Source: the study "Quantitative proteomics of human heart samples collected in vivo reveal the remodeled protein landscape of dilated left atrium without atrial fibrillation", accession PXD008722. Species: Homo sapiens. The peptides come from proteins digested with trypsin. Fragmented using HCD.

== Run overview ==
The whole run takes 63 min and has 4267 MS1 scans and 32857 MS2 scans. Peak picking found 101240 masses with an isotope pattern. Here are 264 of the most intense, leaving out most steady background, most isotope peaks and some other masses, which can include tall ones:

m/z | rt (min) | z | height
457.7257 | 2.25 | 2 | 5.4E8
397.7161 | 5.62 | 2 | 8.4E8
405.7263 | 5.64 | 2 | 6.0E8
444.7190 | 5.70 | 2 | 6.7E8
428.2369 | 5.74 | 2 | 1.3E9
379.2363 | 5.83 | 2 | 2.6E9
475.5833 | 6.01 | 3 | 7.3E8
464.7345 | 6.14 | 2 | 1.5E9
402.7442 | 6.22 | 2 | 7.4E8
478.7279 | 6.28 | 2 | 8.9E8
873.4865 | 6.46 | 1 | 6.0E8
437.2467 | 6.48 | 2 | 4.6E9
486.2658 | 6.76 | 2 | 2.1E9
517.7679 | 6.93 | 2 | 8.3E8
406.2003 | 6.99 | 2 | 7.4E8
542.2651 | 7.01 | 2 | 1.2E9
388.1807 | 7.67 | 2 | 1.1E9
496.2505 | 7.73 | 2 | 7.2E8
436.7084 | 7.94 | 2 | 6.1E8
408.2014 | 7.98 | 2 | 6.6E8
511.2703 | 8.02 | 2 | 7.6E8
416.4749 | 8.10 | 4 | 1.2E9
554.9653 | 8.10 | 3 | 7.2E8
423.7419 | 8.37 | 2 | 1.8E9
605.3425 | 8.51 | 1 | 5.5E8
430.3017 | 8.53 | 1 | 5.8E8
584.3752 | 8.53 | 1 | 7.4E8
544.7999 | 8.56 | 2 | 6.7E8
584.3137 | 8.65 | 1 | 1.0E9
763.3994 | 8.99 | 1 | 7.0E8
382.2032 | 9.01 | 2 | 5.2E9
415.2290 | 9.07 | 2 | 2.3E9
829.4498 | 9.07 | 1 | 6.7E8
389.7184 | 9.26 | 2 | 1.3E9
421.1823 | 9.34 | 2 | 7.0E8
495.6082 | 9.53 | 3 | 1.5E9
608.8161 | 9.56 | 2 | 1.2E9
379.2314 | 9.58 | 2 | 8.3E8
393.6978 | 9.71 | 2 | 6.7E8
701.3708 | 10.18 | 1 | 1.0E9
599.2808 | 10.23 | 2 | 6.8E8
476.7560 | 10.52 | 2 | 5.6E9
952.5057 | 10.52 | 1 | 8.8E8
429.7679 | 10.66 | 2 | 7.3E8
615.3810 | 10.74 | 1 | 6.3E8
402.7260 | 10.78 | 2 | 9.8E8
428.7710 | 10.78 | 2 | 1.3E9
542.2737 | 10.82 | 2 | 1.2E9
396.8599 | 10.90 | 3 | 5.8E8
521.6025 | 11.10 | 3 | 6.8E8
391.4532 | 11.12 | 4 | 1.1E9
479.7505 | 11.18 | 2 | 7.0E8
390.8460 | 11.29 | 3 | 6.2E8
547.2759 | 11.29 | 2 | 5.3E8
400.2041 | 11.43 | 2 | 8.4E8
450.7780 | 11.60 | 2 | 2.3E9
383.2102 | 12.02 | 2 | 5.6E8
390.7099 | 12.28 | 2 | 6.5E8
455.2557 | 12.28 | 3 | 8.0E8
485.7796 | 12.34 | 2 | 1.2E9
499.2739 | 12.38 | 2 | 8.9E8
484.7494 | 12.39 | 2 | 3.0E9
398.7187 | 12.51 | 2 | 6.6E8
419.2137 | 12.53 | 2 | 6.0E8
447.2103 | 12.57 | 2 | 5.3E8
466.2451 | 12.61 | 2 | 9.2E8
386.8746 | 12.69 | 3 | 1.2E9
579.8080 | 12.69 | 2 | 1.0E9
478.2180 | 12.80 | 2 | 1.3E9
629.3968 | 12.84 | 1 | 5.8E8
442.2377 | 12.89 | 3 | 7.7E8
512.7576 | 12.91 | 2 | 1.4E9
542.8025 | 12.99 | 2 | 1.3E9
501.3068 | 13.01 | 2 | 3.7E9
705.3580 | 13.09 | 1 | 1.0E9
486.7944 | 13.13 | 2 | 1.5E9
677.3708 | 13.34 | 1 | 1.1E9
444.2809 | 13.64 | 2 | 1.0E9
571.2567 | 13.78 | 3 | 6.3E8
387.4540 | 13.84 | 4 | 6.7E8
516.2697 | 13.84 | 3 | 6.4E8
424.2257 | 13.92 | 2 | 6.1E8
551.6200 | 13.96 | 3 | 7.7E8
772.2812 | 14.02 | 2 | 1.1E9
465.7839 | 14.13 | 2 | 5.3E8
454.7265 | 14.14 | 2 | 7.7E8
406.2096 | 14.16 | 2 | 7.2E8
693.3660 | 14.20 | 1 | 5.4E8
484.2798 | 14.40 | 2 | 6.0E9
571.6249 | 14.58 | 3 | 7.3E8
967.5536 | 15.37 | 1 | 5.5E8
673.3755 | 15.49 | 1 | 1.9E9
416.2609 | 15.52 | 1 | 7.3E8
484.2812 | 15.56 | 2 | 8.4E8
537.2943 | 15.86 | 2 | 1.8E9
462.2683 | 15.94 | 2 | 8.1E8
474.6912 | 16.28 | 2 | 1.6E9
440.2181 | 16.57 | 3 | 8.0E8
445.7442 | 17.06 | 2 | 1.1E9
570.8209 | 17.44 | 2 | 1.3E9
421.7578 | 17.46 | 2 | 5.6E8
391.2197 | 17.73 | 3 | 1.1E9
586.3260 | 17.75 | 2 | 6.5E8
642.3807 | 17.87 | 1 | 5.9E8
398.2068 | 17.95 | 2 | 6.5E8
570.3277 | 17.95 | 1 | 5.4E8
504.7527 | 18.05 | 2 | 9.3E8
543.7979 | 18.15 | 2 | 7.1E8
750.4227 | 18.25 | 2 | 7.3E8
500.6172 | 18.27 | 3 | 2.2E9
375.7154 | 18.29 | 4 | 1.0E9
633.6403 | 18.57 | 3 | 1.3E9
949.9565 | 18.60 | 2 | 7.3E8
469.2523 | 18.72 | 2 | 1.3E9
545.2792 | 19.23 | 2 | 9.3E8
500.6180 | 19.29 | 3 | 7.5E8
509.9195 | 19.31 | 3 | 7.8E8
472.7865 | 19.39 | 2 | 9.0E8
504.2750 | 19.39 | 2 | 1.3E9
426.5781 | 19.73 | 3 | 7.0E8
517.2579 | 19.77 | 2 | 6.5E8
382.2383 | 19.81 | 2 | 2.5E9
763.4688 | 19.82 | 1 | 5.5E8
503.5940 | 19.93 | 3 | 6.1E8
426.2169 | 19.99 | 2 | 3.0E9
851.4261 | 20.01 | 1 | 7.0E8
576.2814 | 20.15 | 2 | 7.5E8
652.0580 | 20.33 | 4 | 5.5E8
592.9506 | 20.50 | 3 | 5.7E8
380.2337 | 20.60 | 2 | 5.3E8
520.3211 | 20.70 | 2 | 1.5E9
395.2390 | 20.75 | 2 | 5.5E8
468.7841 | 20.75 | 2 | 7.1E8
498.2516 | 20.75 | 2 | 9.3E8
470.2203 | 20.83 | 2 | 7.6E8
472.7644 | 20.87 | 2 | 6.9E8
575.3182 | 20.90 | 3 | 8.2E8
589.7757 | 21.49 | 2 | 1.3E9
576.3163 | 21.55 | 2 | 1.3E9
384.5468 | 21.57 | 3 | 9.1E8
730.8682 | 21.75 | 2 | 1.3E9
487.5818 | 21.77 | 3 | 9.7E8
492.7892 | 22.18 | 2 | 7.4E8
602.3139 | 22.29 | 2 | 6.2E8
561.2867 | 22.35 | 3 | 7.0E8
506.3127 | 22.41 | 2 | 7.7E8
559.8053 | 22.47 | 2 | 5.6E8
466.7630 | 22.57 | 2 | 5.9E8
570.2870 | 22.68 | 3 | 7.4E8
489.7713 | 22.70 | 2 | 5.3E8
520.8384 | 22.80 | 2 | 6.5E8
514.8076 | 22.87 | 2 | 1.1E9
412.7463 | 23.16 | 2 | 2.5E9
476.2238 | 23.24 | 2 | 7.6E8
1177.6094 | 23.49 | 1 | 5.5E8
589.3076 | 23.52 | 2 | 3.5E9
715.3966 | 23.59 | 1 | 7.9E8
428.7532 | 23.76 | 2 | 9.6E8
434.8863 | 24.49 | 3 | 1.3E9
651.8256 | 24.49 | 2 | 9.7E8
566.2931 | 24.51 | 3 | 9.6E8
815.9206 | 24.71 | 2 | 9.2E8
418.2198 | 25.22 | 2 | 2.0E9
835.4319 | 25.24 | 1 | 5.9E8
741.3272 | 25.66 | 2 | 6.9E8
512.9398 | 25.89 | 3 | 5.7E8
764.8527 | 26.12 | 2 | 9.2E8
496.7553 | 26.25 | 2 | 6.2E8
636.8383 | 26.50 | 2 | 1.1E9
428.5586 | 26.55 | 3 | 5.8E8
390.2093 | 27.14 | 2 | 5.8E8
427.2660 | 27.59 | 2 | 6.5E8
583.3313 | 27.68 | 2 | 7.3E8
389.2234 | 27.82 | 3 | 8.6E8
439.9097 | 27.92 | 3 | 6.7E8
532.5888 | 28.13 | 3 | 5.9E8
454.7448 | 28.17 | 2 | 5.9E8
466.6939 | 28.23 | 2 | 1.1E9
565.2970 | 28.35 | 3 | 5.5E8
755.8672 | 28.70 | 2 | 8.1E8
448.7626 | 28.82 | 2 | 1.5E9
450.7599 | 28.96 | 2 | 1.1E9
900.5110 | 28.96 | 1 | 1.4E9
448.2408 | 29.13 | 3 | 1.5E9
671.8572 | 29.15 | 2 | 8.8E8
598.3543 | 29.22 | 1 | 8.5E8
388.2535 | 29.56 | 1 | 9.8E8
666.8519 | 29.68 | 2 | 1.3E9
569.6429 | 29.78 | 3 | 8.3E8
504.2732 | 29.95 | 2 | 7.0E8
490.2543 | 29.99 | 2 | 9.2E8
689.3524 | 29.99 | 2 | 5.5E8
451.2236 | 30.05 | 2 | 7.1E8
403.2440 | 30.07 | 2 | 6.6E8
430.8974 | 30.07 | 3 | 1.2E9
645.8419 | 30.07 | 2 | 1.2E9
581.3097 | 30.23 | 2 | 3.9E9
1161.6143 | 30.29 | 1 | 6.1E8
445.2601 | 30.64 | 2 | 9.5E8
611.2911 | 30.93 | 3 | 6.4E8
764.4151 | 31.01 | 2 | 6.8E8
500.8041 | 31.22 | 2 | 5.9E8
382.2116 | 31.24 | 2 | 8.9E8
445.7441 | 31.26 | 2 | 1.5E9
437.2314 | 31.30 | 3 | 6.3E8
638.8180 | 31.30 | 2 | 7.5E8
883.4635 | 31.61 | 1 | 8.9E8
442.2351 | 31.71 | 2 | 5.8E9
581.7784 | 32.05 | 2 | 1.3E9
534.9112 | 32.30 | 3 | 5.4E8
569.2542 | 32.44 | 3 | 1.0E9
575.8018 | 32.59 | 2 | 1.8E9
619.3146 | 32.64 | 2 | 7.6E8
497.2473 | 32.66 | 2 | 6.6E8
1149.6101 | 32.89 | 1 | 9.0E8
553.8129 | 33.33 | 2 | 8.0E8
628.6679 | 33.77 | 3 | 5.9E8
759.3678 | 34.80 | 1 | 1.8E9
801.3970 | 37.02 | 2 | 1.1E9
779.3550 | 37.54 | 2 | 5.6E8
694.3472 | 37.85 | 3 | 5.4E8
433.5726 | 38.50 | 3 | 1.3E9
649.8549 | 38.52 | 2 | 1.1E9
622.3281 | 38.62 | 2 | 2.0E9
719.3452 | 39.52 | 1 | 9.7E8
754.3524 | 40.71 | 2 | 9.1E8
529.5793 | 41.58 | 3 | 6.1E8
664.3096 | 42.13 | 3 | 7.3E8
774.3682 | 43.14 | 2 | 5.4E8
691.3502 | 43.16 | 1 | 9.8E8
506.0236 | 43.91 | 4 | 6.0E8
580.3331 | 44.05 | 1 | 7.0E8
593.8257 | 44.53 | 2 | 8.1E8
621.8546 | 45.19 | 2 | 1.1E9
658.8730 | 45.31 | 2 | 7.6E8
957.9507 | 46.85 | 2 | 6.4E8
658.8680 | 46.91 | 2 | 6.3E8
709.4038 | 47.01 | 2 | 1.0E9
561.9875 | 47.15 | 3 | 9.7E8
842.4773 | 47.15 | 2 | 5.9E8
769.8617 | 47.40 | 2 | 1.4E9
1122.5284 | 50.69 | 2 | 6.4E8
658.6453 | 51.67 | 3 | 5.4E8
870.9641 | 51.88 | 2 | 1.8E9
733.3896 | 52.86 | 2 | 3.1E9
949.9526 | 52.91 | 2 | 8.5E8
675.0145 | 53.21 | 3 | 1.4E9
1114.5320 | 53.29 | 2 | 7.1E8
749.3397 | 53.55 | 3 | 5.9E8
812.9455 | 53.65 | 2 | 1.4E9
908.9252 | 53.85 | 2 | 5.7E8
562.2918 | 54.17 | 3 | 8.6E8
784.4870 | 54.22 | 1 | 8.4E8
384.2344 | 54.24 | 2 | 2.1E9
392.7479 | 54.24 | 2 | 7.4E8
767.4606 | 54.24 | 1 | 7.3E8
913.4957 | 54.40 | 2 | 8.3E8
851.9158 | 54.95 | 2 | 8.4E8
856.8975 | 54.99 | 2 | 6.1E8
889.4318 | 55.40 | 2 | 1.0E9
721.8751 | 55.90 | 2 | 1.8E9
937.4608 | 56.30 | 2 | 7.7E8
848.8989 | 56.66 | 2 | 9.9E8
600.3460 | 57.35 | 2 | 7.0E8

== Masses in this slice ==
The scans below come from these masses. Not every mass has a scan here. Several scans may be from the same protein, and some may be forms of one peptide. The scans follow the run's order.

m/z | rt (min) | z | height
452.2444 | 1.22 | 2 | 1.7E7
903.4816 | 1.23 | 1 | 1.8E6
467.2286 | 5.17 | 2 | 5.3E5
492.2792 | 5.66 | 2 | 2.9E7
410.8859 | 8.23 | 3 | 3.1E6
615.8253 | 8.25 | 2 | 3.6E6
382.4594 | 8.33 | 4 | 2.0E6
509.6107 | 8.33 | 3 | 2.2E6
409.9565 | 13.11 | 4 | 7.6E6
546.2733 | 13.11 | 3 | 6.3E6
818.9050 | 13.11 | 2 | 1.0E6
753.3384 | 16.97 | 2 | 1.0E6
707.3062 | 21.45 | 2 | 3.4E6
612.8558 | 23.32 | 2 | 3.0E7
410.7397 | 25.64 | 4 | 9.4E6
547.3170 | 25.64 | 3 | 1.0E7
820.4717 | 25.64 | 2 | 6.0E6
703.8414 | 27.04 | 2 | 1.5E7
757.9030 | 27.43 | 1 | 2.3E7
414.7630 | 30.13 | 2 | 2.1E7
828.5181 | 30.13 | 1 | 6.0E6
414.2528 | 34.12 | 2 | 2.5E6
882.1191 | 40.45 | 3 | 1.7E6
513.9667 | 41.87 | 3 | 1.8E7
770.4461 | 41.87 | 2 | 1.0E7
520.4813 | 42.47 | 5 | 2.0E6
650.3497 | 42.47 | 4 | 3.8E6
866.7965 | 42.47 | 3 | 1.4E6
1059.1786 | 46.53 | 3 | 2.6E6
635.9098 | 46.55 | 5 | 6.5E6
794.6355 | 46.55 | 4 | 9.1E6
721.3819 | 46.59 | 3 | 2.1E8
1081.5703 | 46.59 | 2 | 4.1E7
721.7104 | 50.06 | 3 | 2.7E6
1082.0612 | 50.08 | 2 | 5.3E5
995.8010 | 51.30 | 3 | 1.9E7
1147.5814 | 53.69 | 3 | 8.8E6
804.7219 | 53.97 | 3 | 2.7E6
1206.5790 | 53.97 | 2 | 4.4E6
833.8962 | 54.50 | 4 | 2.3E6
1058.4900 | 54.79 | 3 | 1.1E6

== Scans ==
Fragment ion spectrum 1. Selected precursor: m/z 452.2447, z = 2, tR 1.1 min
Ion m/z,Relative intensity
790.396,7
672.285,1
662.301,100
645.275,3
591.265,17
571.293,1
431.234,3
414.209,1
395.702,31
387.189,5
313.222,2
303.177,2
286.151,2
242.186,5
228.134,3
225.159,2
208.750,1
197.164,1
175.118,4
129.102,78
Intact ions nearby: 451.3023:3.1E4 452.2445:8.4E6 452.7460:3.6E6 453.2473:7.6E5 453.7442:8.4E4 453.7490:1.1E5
Best hit: LKAC(+57.02)QQR (confident, 99%)
Annotated peaks:
y1 175.118
b2-NH3 225.159
b2 242.186
y2-NH3 286.151
y2 303.177
b3 313.222
y6-NH3 2+ 387.189
y6 2+ 395.702
y3-NH3 414.209
y3 431.234
y4 591.265
y5-NH3 645.275
y5 662.301
y6 790.396

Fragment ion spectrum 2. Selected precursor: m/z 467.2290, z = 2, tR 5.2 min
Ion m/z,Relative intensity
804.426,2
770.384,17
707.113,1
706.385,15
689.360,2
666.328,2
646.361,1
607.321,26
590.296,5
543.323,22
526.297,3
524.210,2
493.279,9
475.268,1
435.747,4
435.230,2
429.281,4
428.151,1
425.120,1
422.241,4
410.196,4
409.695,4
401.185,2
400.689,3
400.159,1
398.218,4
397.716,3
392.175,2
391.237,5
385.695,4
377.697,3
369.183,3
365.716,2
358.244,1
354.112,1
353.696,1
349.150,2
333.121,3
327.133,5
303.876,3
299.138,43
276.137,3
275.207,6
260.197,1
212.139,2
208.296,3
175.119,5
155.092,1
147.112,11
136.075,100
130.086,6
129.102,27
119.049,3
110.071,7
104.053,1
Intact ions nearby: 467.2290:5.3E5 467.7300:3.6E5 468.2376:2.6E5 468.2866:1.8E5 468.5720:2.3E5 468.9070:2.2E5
Best hit: YYNAM(+15.99)KK (confident, 99%)
Annotated peaks:
Imm-M 104.053
y1-H2O 129.102
y1-NH3 130.086
Imm-Y 136.075
y1 147.112
y2 275.207
internal M(+15.99)K 276.137
a2 299.138
b2 327.133
internal NAM(+15.99) 333.121
internal YNA 349.150
y6-CH4SO 2+ 353.696
y3-CH4SO 358.244
y6 2+ 385.695
y3 422.241
y4-CH4SO 429.281
p-CH4SO 2+ 435.230
y4-H2O 475.268
y4 493.279
y5-CH4SO 543.323
y5-NH3 590.296
y5 607.321
y6-CH4SO 706.385
y6 770.384

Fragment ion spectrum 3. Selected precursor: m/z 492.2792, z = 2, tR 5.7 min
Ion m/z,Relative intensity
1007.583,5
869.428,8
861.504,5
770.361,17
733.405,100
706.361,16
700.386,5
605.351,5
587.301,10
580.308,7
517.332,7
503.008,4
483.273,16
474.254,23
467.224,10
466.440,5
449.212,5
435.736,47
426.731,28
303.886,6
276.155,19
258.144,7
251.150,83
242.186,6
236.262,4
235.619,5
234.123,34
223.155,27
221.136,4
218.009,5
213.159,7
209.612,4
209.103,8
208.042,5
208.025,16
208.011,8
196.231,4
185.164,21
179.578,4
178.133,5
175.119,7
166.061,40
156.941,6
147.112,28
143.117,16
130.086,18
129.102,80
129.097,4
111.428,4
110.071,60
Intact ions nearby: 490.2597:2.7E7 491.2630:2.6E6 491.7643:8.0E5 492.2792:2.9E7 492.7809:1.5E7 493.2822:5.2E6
Best hit: LHSEIKEK (confident, 99%)
Annotated peaks:
Imm-H 110.071
y1-H2O 129.102
y1-NH3 130.086
y1 147.112
a2 223.155
internal IK 242.186
b2 251.150
y2-H2O 258.144
y2 276.155
y7-H2O 2+ 426.731
y7 2+ 435.736
b4-H2O 449.212
b4 467.224
p-H2O 2+ 483.273
y4 517.332
b5 580.308
y6 733.405

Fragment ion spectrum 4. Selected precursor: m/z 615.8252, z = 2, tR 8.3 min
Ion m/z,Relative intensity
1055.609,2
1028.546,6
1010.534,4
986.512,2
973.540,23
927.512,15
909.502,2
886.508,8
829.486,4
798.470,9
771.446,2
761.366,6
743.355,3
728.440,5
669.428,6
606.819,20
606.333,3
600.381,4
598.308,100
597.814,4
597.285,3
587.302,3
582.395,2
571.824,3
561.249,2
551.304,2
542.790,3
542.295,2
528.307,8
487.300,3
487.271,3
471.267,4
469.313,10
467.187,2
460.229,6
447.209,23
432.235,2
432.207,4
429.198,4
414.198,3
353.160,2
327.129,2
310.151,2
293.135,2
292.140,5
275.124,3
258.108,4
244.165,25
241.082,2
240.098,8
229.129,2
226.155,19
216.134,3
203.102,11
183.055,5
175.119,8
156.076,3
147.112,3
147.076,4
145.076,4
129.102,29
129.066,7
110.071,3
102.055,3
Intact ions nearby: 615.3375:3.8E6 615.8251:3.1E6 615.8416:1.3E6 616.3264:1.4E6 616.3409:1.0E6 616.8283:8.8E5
Best hit: EQSGTQIRKPS (confident, 99%)
Annotated peaks:
a1 102.055
y2 203.102
b2-H2O 240.098
b2-NH3 241.082
b2 258.108
b3-H2O 327.129
y9 2+ 487.271
y4 487.300
y10-H2O 2+ 542.295
y10-NH3 2+ 542.790
y10 2+ 551.304
y5 600.381
p-H2O 2+ 606.819
y6 728.440
y7 829.486
y8 886.508
y9 973.540
b9-H2O 1010.534
b9 1028.546
Likely co-fragmented peptide: SSKEESLPKPK, 2+, precursor 615.34. Ions: y1 147.112, y2 244.165, b4 432.207, y4 469.313, b5 561.249, y5 582.395, y6 669.428, b7 761.366, y7 798.470, y8 927.512, b9 986.512, y9 1055.609

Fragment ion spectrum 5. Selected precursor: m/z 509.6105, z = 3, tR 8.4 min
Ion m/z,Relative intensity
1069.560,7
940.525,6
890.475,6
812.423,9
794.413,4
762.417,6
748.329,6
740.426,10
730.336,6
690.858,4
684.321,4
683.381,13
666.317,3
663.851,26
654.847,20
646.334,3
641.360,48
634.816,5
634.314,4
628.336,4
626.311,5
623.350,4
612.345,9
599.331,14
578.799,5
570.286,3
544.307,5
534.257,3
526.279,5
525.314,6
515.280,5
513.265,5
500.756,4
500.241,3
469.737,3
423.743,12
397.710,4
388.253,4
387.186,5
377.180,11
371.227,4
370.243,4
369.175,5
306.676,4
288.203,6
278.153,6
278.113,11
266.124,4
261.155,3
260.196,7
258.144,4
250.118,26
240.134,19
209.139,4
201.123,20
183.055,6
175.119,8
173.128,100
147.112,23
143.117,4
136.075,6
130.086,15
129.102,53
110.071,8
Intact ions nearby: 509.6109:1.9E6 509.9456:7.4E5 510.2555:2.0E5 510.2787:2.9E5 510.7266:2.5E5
Best hit: SLEKEKEASHQLK (confident, 99%)
Annotated peaks:
Imm-H 110.071
y1-H2O 129.102
y1-NH3 130.086
y1 147.112
a2 173.128
b2 201.123
internal EK-H2O 240.134
internal EK 258.144
y2 260.196
internal HQ 266.124
y5 2+ 306.676
internal EKE-H2O 369.175
y3-H2O 370.243
y3-NH3 371.227
internal EKE 387.186
y3 388.253
y7-H2O 2+ 397.710
internal EKEK 515.280
y4 525.314
y9-H2O 2+ 526.279
b10 2+ 570.286
y10 2+ 599.331
y5 612.345
b11 2+ 634.314
b11 2+ iso1 634.816
y11-H2O 2+ 654.847
y11 2+ 663.851
y6 683.381
b12 2+ 690.858
y7-H2O 794.413
y7 812.423
y8 940.525
y9 1069.560

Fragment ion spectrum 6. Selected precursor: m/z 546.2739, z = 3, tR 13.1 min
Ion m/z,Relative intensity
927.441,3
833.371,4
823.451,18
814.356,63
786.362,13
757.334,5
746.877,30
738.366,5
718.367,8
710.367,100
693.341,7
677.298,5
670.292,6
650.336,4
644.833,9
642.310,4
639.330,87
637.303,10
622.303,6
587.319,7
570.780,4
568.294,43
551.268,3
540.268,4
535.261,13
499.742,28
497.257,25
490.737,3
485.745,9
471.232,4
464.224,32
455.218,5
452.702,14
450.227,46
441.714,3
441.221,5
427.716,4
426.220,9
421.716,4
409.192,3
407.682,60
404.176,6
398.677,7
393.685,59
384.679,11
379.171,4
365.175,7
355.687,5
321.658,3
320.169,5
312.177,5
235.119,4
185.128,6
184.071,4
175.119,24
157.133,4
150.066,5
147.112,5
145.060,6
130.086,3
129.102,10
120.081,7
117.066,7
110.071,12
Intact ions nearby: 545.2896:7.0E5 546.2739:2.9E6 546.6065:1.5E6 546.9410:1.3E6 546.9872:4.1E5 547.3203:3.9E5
Best hit: GSGFDRGHLAAAANHR (confident, 99%)
Annotated peaks:
Imm-H 110.071
a2 117.066
Imm-F 120.081
b2 145.060
internal LA-CO 157.133
y1 175.119
b3-H2O 184.071
internal LA 185.128
y2 312.177
y6 2+ 320.169
y7 2+ 355.687
b8-H2O 2+ 398.677
b8 2+ 407.682
y3-NH3 409.192
y3 426.220
b9-H2O 2+ 455.218
b9 2+ 464.224
b10-H2O 2+ 490.737
y4 497.257
b10 2+ 499.742
b11 2+ 535.261
p-H2O 3+ 540.268
y5-NH3 551.268
y5 568.294
b12 2+ 570.780
y11 2+ 587.319
y6-NH3 622.303
y6 639.330
y12 2+ 644.833
b7 677.298
y7-NH3 693.341
y7 710.367
y13 2+ 718.367
y14-NH3 2+ 738.366
y14 2+ 746.877
a8 786.362
b8 814.356
y8 823.451
b9 927.441

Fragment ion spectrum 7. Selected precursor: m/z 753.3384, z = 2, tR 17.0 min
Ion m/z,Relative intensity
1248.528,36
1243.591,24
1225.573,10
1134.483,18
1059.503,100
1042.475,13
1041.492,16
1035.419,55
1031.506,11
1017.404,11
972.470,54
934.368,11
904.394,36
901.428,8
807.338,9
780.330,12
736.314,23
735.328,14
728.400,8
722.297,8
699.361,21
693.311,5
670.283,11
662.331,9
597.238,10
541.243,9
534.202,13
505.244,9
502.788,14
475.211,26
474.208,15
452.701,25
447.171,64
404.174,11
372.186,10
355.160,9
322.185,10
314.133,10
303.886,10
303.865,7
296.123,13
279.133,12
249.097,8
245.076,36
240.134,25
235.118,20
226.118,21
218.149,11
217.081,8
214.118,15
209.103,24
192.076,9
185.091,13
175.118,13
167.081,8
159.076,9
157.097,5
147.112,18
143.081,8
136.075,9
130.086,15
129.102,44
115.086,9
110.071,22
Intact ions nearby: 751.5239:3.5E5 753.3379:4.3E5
Best hit: GTVNVTREDSPSED (confident, 99%)
Annotated peaks:
internal SP-CO 157.097
b2 159.076
internal SP-H2O 167.081
internal SP 185.091
internal VN 214.118
internal SE 217.081
b3-H2O 240.134
y2-H2O 245.076
internal PSE-H2O 296.123
internal PSE 314.133
b4-NH3 355.160
b4 372.186
y4 447.171
y5 534.202
b7 728.400
y8 934.368
b9 972.470
y9-H2O 1017.404
a10 1031.506
y9 1035.419
b10-H2O 1041.492
b10-NH3 1042.475
b10 1059.503
y10 1134.483
b12-H2O 1225.573
b12 1243.591
y11 1248.528

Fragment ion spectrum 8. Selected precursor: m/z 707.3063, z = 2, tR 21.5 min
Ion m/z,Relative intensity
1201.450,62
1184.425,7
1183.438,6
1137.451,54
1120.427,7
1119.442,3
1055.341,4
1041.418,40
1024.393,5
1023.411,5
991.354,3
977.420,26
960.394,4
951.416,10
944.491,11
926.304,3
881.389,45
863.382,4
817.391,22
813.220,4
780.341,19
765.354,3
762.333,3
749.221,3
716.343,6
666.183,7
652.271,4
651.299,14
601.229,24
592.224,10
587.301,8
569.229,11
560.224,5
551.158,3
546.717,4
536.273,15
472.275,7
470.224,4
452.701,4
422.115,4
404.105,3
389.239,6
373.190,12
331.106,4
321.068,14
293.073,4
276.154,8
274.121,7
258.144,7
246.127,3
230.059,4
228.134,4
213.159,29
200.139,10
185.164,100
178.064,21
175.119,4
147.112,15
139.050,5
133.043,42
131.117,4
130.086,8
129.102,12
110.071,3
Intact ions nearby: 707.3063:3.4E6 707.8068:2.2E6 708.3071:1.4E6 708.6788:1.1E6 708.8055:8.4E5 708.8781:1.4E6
Best hit: VIC(+57.02)C(+57.02)TEDM(+15.99)LEK (confident, 99%)
Annotated peaks:
y1-H2O 129.102
y1-NH3 130.086
Imm-C(cam) 133.043
y1 147.112
a2 185.164
b2 213.159
internal IC(+57.02)-CO 246.127
y2-H2O 258.144
internal IC(+57.02) 274.121
y2 276.154
internal C(+57.02)C(+57.02)-CO 293.073
internal C(+57.02)C(+57.02) 321.068
b3 373.190
y3 389.239
internal C(+57.02)C(+57.02)T-H2O 404.105
internal C(+57.02)C(+57.02)T 422.115
y4-CH4SO 472.275
y4 536.273
internal C(+57.02)C(+57.02)TE 551.158
y9-CH4SO 2+ 569.229
y5-CH4SO 587.301
y9-H2O 2+ 592.224
y9 2+ 601.229
y5 651.299
y6-CH4SO 716.343
y6-H2O 762.333
y6 780.341
y7-CH4SO 817.391
y7-H2O 863.382
y7 881.389
y8-CH4SO 977.420
y8-H2O 1023.411
y8-NH3 1024.393
y8 1041.418
y9-CH4SO 1137.451
y9-H2O 1183.438
y9-NH3 1184.425
y9 1201.450

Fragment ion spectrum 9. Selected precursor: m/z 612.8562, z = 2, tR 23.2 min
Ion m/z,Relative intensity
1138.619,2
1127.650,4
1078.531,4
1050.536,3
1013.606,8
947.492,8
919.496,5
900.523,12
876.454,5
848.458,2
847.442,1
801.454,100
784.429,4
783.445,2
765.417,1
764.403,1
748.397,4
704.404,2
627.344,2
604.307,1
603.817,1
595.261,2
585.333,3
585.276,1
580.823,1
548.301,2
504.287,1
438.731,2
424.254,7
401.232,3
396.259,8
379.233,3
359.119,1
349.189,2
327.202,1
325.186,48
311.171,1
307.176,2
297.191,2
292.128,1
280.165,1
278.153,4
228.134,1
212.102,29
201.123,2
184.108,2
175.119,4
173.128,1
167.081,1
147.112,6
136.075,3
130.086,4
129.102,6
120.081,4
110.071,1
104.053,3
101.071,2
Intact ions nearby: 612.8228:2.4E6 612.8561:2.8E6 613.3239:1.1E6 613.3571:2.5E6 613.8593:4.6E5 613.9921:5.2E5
Best hit: not identified

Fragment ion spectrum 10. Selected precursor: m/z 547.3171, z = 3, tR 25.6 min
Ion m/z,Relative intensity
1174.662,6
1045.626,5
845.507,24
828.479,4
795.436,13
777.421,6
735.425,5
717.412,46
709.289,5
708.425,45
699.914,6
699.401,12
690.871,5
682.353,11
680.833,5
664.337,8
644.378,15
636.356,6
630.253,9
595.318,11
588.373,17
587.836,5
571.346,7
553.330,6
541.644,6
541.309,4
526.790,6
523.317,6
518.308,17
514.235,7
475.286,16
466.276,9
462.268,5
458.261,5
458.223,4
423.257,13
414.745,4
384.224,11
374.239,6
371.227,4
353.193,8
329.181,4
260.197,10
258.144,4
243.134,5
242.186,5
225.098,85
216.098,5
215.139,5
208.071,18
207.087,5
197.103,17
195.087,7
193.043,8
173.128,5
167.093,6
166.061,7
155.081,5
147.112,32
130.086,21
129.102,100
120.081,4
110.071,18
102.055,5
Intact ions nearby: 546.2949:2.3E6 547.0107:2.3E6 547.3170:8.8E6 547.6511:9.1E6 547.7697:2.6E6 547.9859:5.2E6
Best hit: SHKLESIKEITNLK (confident, 99%)
Annotated peaks:
Imm-E 102.055
Imm-H 110.071
y1-H2O 129.102
y1-NH3 130.086
y1 147.112
a2 197.103
b2-H2O 207.087
internal IT 215.139
internal TN 216.098
b2 225.098
y2-H2O 242.186
internal LE 243.134
internal KE 258.144
y2 260.197
internal ITN 329.181
b3 353.193
internal KLE 371.227
y3 374.239
y7-NH3 2+ 414.745
y7 2+ 423.257
internal EITN 458.223
y4-NH3 458.261
b8 2+ 462.268
b4 466.276
y4 475.286
y13 3+ 518.308
y9 2+ 523.317
b9 2+ 526.790
p-H2O 3+ 541.309
p-NH3 3+ 541.644
y5-NH3 571.346
y10 2+ 587.836
y5 588.373
b5 595.318
y11 2+ 644.378
b6-H2O 664.337
b6 682.353
b12 2+ 690.871
y6-H2O 699.401
y12-NH3 2+ 699.914
y12 2+ 708.425
y6 717.412
b7-H2O 777.421
b7 795.436
y7-NH3 828.479
y7 845.507
y9 1045.626
y10 1174.662

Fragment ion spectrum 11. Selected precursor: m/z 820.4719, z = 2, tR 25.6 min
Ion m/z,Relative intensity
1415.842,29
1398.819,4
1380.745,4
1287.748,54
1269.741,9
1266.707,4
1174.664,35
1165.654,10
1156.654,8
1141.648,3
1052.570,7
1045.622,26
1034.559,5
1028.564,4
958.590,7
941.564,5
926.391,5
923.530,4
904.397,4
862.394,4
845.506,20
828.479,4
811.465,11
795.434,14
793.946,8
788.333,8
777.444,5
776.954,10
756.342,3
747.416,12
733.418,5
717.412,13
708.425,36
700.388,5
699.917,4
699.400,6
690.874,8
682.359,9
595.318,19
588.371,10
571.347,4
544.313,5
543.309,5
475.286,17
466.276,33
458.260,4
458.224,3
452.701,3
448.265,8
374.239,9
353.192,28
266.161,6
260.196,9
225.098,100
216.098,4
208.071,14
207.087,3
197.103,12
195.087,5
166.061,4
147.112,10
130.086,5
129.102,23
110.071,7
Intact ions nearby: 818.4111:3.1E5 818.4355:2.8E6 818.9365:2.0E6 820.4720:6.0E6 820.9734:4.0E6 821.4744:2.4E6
The same neutral mass as scan 10, in a different charge state and at about the same time. Recurring here: scan 10's y3, y4, y5, y6, y7, y9, y10 and y12 2+.
Best hit: SHKLESIKEITNLK (confident, 99%)
Annotated peaks:
Imm-H 110.071
y1-H2O 129.102
y1-NH3 130.086
y1 147.112
a2 197.103
b2-H2O 207.087
internal TN 216.098
b2 225.098
y2 260.196
internal HK 266.161
b3 353.192
y3 374.239
b4-H2O 448.265
internal EITN 458.224
y4-NH3 458.260
b4 466.276
y4 475.286
y5-NH3 571.347
y5 588.371
b5 595.318
b12 2+ 690.874
y6-H2O 699.400
y12-NH3 2+ 699.917
y6-NH3 700.388
y12 2+ 708.425
y6 717.412
b13 2+ 747.416
y13 2+ 776.954
b7 795.434
p-H2O 2+ 811.465
y7-NH3 828.479
y7 845.506
b8 923.530
y8-NH3 941.564
y8 958.590
b9-H2O 1034.559
y9 1045.622
b9 1052.570
y10-H2O 1156.654
b10 1165.654
y10 1174.664
b11 1266.707
y11-H2O 1269.741
y11 1287.748
b12 1380.745
y12-NH3 1398.819
y12 1415.842

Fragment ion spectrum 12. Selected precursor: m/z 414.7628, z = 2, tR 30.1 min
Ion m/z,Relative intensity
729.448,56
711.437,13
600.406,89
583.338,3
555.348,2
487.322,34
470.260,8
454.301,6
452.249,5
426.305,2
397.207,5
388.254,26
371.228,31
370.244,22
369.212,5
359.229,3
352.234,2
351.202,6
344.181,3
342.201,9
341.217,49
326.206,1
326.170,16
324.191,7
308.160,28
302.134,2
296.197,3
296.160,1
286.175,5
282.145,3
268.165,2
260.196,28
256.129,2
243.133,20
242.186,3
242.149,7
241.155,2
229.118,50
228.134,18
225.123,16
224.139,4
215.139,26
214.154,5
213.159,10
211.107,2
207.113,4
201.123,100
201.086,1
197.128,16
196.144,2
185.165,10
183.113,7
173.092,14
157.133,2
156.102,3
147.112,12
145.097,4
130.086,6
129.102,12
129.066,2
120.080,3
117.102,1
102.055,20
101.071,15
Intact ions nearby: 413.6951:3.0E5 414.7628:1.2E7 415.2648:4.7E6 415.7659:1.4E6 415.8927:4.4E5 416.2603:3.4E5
Best hit: VELVQLK (confident, 99%)
Annotated peaks:
Imm-Q 101.071
Imm-E 102.055
y1-H2O 129.102
y1-NH3 130.086
y1 147.112
internal LV-CO 185.165
a2 201.123
b2-H2O 211.107
internal LV 213.159
internal QL-CO 214.154
internal EL-CO 215.139
internal EL-H2O 225.123
internal VQ 228.134
b2 229.118
internal QL 242.149
y2-H2O 242.186
internal EL 243.133
y2 260.196
b3-H2O 324.191
internal LVQ 341.217
b3 342.201
y3-H2O 370.244
y3-NH3 371.228
y3 388.254
internal LVQL 454.301
internal ELVQ 470.260
y4 487.322
y5 600.406
y6-H2O 711.437
y6 729.448

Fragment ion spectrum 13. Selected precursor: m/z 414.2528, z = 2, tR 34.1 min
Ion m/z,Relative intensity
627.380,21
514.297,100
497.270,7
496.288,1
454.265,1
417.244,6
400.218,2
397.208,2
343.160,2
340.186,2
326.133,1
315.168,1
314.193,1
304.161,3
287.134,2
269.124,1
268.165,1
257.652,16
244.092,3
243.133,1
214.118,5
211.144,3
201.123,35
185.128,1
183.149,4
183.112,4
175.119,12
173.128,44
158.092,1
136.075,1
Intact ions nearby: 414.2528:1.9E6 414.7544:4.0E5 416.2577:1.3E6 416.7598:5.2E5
Best hit: SLIPLER (confident, 99%)
Annotated peaks:
y1-NH3 158.092
a2 173.128
y1 175.119
b2-H2O 183.112
internal IP-CO 183.149
b2 201.123
internal IP 211.144
internal LE 243.133
y4 2+ 257.652
y2-NH3 287.134
y2 304.161
y5 2+ 314.193
internal PLE 340.186
y3-NH3 400.218
y3 417.244
y4-H2O 496.288
y4-NH3 497.270
y4 514.297
y5 627.380

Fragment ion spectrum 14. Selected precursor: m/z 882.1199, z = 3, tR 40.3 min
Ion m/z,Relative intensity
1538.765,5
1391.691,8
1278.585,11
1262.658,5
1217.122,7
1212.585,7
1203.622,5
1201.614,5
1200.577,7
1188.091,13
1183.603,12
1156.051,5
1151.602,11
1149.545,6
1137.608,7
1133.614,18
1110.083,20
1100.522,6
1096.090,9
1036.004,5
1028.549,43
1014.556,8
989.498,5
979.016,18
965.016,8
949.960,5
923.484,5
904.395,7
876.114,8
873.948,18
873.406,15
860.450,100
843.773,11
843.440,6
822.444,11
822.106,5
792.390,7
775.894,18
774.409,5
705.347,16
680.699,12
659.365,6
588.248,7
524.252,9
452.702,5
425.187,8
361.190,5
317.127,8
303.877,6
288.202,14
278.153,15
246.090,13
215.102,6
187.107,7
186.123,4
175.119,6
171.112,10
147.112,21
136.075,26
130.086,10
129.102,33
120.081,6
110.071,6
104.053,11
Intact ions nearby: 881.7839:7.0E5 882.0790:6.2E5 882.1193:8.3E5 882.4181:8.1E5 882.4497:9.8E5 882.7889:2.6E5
Best hit: DVYPEPPRRTPVQPNPIVYM(+15.99)MK via the M+1 peak (probable, 90%)
Annotated peaks:
Imm-M 104.053
y1-H2O 129.102
y1-NH3 130.086
Imm-Y 136.075
y1 147.112
a2 187.107
b2 215.102
y2 278.153
y3-CH4SO 361.190
y3 425.187
y4-CH4SO 524.252
y4 588.248
y21 3+ 843.440
y21 3+ iso1 843.773
p-CH4SO 3+ 860.450
b15 2+ 873.948
p-NH3 3+ 876.114
y15 2+ 923.484
b17 2+ 979.016
b18 2+ 1028.549
b19 2+ 1110.083
b20 2+ 1183.603

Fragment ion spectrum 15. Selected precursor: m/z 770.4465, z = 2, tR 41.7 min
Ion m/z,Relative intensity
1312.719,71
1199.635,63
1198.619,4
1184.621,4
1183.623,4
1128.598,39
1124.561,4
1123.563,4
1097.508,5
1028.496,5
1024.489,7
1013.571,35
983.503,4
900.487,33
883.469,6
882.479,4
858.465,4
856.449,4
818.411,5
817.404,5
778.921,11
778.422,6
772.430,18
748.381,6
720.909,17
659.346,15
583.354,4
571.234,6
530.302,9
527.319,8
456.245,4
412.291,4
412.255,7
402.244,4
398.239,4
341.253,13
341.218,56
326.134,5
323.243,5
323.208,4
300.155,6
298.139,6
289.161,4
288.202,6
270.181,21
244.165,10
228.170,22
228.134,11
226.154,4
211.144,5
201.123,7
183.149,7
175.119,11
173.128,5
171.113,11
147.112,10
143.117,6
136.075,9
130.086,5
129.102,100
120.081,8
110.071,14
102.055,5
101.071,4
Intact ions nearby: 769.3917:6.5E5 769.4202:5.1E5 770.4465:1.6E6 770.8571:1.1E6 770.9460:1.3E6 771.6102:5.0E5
Best hit: VKLADIQIEQLNR (confident, 99%)
Annotated peaks:
Imm-Q 101.071
Imm-E 102.055
y1 175.119
b2-NH3 211.144
internal LN 228.134
b2 228.170
y2 289.161
internal LAD 300.155
b3-H2O 323.243
b3 341.253
y3 402.244
b4 412.291
b5 527.319
y4 530.302
y5 659.346
y12 2+ 720.909
y6 772.430
y7-H2O 882.479
y7-NH3 883.469
y7 900.487
y8 1013.571
y9 1128.598
y10 1199.635
y11 1312.719

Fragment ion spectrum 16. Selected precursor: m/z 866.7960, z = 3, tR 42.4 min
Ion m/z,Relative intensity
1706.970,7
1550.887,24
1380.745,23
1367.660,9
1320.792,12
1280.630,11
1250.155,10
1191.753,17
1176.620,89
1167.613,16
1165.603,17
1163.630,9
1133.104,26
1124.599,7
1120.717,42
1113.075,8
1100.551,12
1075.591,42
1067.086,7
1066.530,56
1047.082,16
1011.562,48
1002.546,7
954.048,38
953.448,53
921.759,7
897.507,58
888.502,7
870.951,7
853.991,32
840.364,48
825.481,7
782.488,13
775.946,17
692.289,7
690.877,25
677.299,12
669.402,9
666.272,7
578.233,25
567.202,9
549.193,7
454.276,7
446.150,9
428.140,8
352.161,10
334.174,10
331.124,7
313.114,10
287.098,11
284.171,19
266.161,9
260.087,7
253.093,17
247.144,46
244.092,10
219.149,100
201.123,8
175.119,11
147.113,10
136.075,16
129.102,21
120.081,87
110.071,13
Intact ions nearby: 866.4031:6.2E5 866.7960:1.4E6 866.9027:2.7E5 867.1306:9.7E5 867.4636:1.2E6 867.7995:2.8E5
Best hit: VFSN(+0.98)GADLSGVTEEAPLKLSKAVHK (confident, 99%)
Annotated peaks:
Imm-H 110.071
Imm-F 120.081
y1-H2O 129.102
y1 147.113
internal LS 201.123
a2 219.149
internal N(+0.98)GA 244.092
b2 247.144
internal SN(+0.98)G 260.087
y2-H2O 266.161
y2 284.171
internal SN(+0.98)GA 331.124
b3 334.174
y4 454.276
y6 669.402
b7 692.289
y14 2+ 775.946
y7 782.488
y15 2+ 825.481
y16 2+ 853.991
y17-H2O 2+ 888.502
y17 2+ 897.507
y18 2+ 954.048
y19 2+ 1011.562
y20 2+ 1047.082
y21-NH3 2+ 1067.086
y21 2+ 1075.591
y10 1120.717
y22-NH3 2+ 1124.599
y22 2+ 1133.104
y23-H2O 2+ 1167.613
y23 2+ 1176.620
y11 1191.753
y24 2+ 1250.155
y12 1320.792
y14 1550.887
y16 1706.970

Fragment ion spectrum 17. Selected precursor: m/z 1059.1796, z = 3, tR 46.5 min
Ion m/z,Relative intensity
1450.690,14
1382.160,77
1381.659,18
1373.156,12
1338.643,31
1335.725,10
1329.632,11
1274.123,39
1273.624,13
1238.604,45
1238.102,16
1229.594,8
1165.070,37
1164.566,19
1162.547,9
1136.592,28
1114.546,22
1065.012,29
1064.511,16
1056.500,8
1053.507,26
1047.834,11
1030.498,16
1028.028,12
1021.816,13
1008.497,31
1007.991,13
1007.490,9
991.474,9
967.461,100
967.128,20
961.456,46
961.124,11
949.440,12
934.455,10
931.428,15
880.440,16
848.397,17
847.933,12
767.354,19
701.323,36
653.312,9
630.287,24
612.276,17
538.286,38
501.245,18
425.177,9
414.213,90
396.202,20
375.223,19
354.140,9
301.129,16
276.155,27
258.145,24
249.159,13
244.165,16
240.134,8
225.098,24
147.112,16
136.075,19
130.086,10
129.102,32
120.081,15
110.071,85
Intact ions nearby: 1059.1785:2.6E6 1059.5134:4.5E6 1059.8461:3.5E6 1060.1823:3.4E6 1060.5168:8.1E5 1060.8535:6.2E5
Best hit: LYHSEAFTVNFGDTEEAKKQINDYVEK (confident, 99%)
Annotated peaks:
Imm-H 110.071
Imm-F 120.081
y1-H2O 129.102
y1-NH3 130.086
Imm-Y 136.075
y1 147.112
internal HS 225.098
a2 249.159
y2-H2O 258.145
y2 276.155
internal YH 301.129
internal HSE 354.140
y3 375.223
b3-H2O 396.202
b3 414.213
internal HSEA 425.177
b4 501.245
y4 538.286
b5-H2O 612.276
b5 630.287
y5 653.312
b6 701.323
y6 767.354
y14 2+ 847.933
b7 848.397
y7 880.440
b8-H2O 931.428
b8 949.440
y25 3+ 967.128
y8-NH3 991.474
y17 2+ 1007.490
y17 2+ iso1 1007.991
y8 1008.497
b9-H2O 1030.498
p-NH3 3+ 1053.507
y18 2+ 1064.511
y18 2+ iso1 1065.012
y9 1136.592
b10 1162.547
y20 2+ 1164.566
y20 2+ iso1 1165.070
y21-NH3 2+ 1229.594
y21 2+ 1238.102
y21 2+ iso1 1238.604
y22 2+ 1273.624
y23-NH3 2+ 1329.632
y11 1335.725
y24-NH3 2+ 1373.156
y24 2+ 1381.659
b25 2+ 1450.690

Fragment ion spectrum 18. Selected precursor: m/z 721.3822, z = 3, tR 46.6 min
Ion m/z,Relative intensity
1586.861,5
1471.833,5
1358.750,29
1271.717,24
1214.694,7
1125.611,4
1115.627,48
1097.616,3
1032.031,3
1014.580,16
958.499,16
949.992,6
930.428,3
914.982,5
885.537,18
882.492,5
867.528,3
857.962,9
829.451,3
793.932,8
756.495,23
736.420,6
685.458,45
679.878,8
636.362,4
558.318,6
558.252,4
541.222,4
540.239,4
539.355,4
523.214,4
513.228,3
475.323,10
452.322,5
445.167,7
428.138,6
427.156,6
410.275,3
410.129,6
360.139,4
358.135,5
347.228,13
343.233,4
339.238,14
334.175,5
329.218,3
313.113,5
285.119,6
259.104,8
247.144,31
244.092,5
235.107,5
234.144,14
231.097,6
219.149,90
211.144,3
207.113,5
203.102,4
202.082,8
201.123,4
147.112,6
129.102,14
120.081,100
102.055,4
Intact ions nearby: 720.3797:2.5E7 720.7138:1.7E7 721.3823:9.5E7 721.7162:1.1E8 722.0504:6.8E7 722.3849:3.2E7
Against scan 16, this peptide measures about 436.24 Da lighter. The peaks in common include that scan's b2, b3 and y1. Moved by the same mass, divided by the ion's charge: scan 16's y22 2+ to 914.982 (y18 2+ here), y23 2+ to 958.499 (y19 2+ here), y24 2+ to 1032.031 (y20 2+ here).
Best hit: VFSNGADLSGVTEEAPLKLSK (confident, 99%)
Annotated peaks:
Imm-E 102.055
Imm-F 120.081
y1-H2O 129.102
y1 147.112
internal LS 201.123
internal SN 202.082
internal TE-CO 203.102
internal FS-CO 207.113
internal PL 211.144
a2 219.149
internal TE 231.097
y2 234.144
internal FS 235.107
internal GAD 244.092
b2 247.144
internal SNG 259.104
y3-H2O 329.218
b3 334.175
internal PLK 339.238
y6 2+ 343.233
y3 347.228
internal NGAD 358.135
internal TEE 360.139
internal APLK 410.275
internal PLKL 452.322
y4 475.323
internal PLKLS 539.355
y10 2+ 558.318
y12 2+ 636.362
y13 2+ 679.878
y6 685.458
y14 2+ 736.420
y7 756.495
y15 2+ 793.932
y16 2+ 829.451
y17 2+ 857.962
y8-H2O 867.528
y8 885.537
y18 2+ 914.982
b10-H2O 930.428
y19-NH3 2+ 949.992
y19 2+ 958.499
y9 1014.580
y20 2+ 1032.031
y10-H2O 1097.616
y10 1115.627
y11 1214.694
y12 1271.717
y13 1358.750
y14 1471.833
y15 1586.861

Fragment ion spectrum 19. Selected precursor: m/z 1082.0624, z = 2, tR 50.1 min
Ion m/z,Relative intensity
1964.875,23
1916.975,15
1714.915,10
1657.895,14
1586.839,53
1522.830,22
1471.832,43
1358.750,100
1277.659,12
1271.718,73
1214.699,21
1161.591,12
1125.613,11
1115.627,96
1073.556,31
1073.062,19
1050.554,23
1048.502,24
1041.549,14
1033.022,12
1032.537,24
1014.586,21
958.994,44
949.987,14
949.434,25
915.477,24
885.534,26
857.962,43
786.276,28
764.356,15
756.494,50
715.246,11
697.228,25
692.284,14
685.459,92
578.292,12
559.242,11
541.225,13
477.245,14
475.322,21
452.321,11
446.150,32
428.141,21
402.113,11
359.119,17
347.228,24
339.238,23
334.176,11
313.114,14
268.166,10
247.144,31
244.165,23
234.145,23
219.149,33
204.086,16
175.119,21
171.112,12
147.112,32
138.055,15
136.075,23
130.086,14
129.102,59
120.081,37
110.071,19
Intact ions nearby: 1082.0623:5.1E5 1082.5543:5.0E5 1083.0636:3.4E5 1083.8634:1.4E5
Compared with scan 18, this peptide measures about 0.99 Da heavier. The peaks in common include scan 18's y8, y9, y10, y11, y12, y13, y14 and y17 2+. Moved by the same mass, divided by the ion's charge: scan 18's y18 2+ to 915.477, y19 2+ to 958.994, y20 2+ to 1032.537.
Best hit: VFSN(+0.98)GADLSGVTEEAPLKLSK (confident, 99%)
Annotated peaks:
Imm-F 120.081
y1-H2O 129.102
y1-NH3 130.086
y1 147.112
a2 219.149
y2 234.145
b2 247.144
b3 334.176
internal PLK 339.238
y3 347.228
internal N(+0.98)GAD 359.119
internal PLKL 452.321
y4 475.322
y6 685.459
b7 692.284
y7 756.494
y17 2+ 857.962
y8 885.534
y18 2+ 915.477
b10 949.434
y19-H2O 2+ 949.987
y19 2+ 958.994
y9 1014.586
y20 2+ 1032.537
b11 1048.502
p-H2O 2+ 1073.062
p-NH3 2+ 1073.556
y10 1115.627
y11 1214.699
y12 1271.718
y13 1358.750
y14 1471.832
y16 1657.895
y17 1714.915
y19 1916.975

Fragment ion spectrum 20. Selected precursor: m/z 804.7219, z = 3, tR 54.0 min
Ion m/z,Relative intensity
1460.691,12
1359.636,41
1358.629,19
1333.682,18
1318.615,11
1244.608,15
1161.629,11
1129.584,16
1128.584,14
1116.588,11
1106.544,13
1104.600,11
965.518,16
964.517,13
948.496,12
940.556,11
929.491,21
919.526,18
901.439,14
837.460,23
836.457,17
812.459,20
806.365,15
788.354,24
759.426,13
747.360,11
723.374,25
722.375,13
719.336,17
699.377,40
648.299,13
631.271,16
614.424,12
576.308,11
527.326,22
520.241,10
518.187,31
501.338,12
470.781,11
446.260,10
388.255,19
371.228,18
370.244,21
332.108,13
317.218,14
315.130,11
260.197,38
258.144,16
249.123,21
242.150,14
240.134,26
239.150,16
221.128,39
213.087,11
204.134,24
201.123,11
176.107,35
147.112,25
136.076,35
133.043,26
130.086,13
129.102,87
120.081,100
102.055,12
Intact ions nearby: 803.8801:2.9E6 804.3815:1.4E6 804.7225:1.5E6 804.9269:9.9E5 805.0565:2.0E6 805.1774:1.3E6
Best hit: QGEYGLASIC(+57.02)N(+0.98)GGGGASAM(+15.99)LIQKL (probable, 90%)
Annotated peaks:
Imm-E 102.055
Imm-C(cam) 133.043
Imm-Y 136.076
internal GLA 242.150
y2 260.197
b3 315.130
y3-H2O 370.244
y3-NH3 371.228
y3 388.255
y4 501.338
b5-NH3 518.187
y5 614.424
b6-NH3 631.271
b6 648.299
b7 719.336
y15 2+ 747.360
b8-H2O 788.354
b8 806.365
b9-H2O 901.439
y8 919.526
y11 1104.600
y12 1161.629
y14 1333.682

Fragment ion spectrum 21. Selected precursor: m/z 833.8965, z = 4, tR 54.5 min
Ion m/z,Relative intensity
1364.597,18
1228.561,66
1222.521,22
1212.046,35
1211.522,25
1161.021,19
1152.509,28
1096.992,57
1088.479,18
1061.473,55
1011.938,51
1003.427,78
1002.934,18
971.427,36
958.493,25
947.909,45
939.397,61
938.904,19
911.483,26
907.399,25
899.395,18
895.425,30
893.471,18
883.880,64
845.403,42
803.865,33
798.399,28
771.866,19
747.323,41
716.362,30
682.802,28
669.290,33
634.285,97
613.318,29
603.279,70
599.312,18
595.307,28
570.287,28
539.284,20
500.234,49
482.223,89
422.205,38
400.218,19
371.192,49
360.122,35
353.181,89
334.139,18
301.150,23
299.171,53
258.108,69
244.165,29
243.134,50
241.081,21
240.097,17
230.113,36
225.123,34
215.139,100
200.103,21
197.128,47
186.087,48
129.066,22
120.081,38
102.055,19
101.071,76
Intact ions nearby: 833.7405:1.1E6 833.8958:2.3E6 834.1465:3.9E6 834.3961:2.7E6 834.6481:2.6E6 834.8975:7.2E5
Best hit: EIQELGQLTQAVQQC(+57.02)IEAAGHEHQPDM(+15.99)QK (confident, 99%)
Annotated peaks:
Imm-Q 101.071
a1 102.055
internal AG 129.066
internal GQ 186.087
internal QA 200.103
a2 215.139
b2-H2O 225.123
internal TQ 230.113
internal QE-H2O 240.097
b2 243.134
internal QE 258.108
internal LGQ 299.171
internal TQA 301.150
b3-H2O 353.181
internal PDM(+15.99) 360.122
b3 371.192
internal GQLT 400.218
y3 422.205
b4-H2O 482.223
b4 500.234
y5-CH4SO 570.287
b5-H2O 595.307
b5 613.318
y5 634.285
y12 2+ 682.802
y13 2+ 747.323
y14-CH4SO 2+ 771.866
b7 798.399
y14 2+ 803.865
y15 2+ 883.880
b8-H2O 893.471
y7 899.395
b8 911.483
y16-H2O 2+ 938.904
y16-NH3 2+ 939.397
y16 2+ 947.909
y17-H2O 2+ 1002.934
y17-NH3 2+ 1003.427
y17 2+ 1011.938
y18 2+ 1061.473
y19-NH3 2+ 1088.479
y19 2+ 1096.992
y20-NH3 2+ 1152.509
y20 2+ 1161.021
y10 1222.521
y12 1364.597
Likely co-fragmented peptide: IREYFGEFGEIEAIELPM(+15.99)DPK, 3+, precursor 833.74. Ions: y2 244.165, y5 603.279, y6 716.362, y7 845.403, b7 895.425, y8 958.493, b10 1228.561

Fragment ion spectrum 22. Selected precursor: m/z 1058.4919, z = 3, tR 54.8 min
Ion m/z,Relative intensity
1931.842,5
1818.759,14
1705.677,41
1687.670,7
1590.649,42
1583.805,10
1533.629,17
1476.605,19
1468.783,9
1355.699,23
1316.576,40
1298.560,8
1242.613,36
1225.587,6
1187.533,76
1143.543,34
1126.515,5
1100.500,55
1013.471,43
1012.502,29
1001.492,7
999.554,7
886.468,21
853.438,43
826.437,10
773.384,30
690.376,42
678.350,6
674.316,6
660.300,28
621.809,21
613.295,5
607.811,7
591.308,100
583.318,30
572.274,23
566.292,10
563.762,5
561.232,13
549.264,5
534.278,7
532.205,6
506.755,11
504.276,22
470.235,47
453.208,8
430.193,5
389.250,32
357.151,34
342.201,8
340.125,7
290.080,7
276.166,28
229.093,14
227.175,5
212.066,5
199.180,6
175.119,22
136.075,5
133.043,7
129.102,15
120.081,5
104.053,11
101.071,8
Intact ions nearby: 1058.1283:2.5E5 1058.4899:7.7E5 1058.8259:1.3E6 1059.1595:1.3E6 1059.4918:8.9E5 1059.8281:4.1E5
Best hit: NNQLIKDGEMVLLDGGC(+57.02)ESSC(+57.02)YVSDITR (confident, 99%)
Annotated peaks:
Imm-Q 101.071
Imm-M 104.053
Imm-C(cam) 133.043
Imm-Y 136.075
y1 175.119
internal LI-CO 199.180
b2-NH3 212.066
internal LI 227.175
b2 229.093
y2 276.166
internal C(+57.02)E 290.080
b3-NH3 340.125
internal LLD 342.201
b3 357.151
y3 389.250
internal KDGE 430.193
b4-NH3 453.208
b4 470.235
y4 504.276
b9 2+ 506.755
b10-NH3 2+ 563.762
b5-NH3 566.292
b10 2+ 572.274
b5 583.318
y5 591.308
b11-NH3 2+ 613.295
b11 2+ 621.809
b12 2+ 678.350
y6 690.376
b7 826.437
y7 853.438
b9 1012.502
y8 1013.471
y9 1100.500
b10-NH3 1126.515
b10 1143.543
y10 1187.533
b11-NH3 1225.587
b11 1242.613
y11-H2O 1298.560
y11 1316.576
b12 1355.699
b13 1468.783
y12 1476.605
y13 1533.629
b14 1583.805
y14 1590.649
y15-H2O 1687.670
y15 1705.677
y16 1818.759
y17 1931.842

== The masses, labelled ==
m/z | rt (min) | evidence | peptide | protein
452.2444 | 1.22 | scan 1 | LKAC(+57.02)QQR | NDUFB10
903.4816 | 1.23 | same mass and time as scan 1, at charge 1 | LKAC(+57.02)QQR | NDUFB10
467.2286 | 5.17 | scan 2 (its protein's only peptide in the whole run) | YYNAM(+15.99)KK | SCN5A (or a close relative) (rests on one peptide)
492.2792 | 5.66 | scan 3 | LHSEIKEK | EEA1
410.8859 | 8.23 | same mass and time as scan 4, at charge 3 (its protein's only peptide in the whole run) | EQSGTQIRKPS | EXOG (rests on one peptide)
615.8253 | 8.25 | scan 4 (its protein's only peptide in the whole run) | EQSGTQIRKPS | EXOG (rests on one peptide)
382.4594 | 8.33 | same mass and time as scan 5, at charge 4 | SLEKEKEASHQLK | EEA1
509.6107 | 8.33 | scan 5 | SLEKEKEASHQLK | EEA1
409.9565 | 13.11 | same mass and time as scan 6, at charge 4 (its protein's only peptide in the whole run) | GSGFDRGHLAAAANHR | ENDOG (rests on one peptide)
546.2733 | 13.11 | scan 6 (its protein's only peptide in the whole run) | GSGFDRGHLAAAANHR | ENDOG (rests on one peptide)
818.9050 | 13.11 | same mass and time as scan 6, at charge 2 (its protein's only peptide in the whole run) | GSGFDRGHLAAAANHR | ENDOG (rests on one peptide)
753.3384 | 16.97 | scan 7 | GTVNVTREDSPSED | PRKG1
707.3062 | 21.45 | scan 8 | VIC(+57.02)C(+57.02)TEDM(+15.99)LEK | MRI1
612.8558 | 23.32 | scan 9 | unlabelled | -
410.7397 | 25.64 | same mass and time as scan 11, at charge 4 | SHKLESIKEITNLK | EEA1
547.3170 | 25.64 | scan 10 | SHKLESIKEITNLK | EEA1
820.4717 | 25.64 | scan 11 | SHKLESIKEITNLK | EEA1
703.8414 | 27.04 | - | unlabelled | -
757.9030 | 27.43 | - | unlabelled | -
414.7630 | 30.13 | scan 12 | VELVQLK | PRKG1
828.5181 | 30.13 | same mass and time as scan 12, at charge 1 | VELVQLK | PRKG1
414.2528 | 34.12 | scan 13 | SLIPLER | FILIP1L
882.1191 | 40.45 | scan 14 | DVYPEPPRRTPVQPNPIVYM(+15.99)MK via the M+1 peak | NDUFB10
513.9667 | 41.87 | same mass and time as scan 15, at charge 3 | VKLADIQIEQLNR | PFDN1
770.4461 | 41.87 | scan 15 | VKLADIQIEQLNR | PFDN1
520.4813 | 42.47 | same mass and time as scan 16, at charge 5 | VFSN(+0.98)GADLSGVTEEAPLKLSKAVHK | SERPINA1
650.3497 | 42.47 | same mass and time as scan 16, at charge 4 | VFSN(+0.98)GADLSGVTEEAPLKLSKAVHK | SERPINA1
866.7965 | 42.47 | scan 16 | VFSN(+0.98)GADLSGVTEEAPLKLSKAVHK | SERPINA1
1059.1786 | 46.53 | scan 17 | LYHSEAFTVNFGDTEEAKKQINDYVEK | SERPINA1
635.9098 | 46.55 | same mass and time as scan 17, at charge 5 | LYHSEAFTVNFGDTEEAKKQINDYVEK | SERPINA1
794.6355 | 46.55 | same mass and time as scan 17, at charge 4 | LYHSEAFTVNFGDTEEAKKQINDYVEK | SERPINA1
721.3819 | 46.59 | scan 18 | VFSNGADLSGVTEEAPLKLSK | SERPINA1
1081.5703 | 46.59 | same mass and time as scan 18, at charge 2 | VFSNGADLSGVTEEAPLKLSK | SERPINA1
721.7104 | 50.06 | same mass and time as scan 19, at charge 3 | VFSN(+0.98)GADLSGVTEEAPLKLSK | SERPINA1
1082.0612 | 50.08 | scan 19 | VFSN(+0.98)GADLSGVTEEAPLKLSK | SERPINA1
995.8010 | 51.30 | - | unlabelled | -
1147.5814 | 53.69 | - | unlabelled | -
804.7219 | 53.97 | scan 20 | QGEYGLASIC(+57.02)N(+0.98)GGGGASAM(+15.99)LIQKL | ACAT1
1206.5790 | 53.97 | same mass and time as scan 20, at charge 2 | QGEYGLASIC(+57.02)N(+0.98)GGGGASAM(+15.99)LIQKL | ACAT1
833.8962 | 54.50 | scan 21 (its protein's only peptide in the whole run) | EIQELGQLTQAVQQC(+57.02)IEAAGHEHQPDM(+15.99)QK | VPS16 (rests on one peptide)
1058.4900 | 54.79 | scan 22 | NNQLIKDGEMVLLDGGC(+57.02)ESSC(+57.02)YVSDITR | XPNPEP3

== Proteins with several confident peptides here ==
- Scans 1 and 14: 2 peptides of NADH dehydrogenase [ubiquinone] 1 beta subcomplex subunit 10 (NDUFB10, O96000). These scans cover residues 8-29 and 104-110 of its 172 residues.
- Scans 3, 5, 10 and 11: 3 peptides of Early endosome antigen 1 (EEA1, Q15075). These scans cover residues 918-930, 1149-1162 and 1218-1225 of its 1411 residues.
- Scans 7 and 12: 2 peptides of cGMP-dependent protein kinase 1 (PRKG1, Q13976). These scans cover residues 264-277 and 374-380 of its 671 residues.
- Scans 16, 17, 18 and 19: 3 peptides of Alpha-1-antitrypsin (SERPINA1, P01009). These scans cover residues 161-187 and 335-359 of its 418 residues.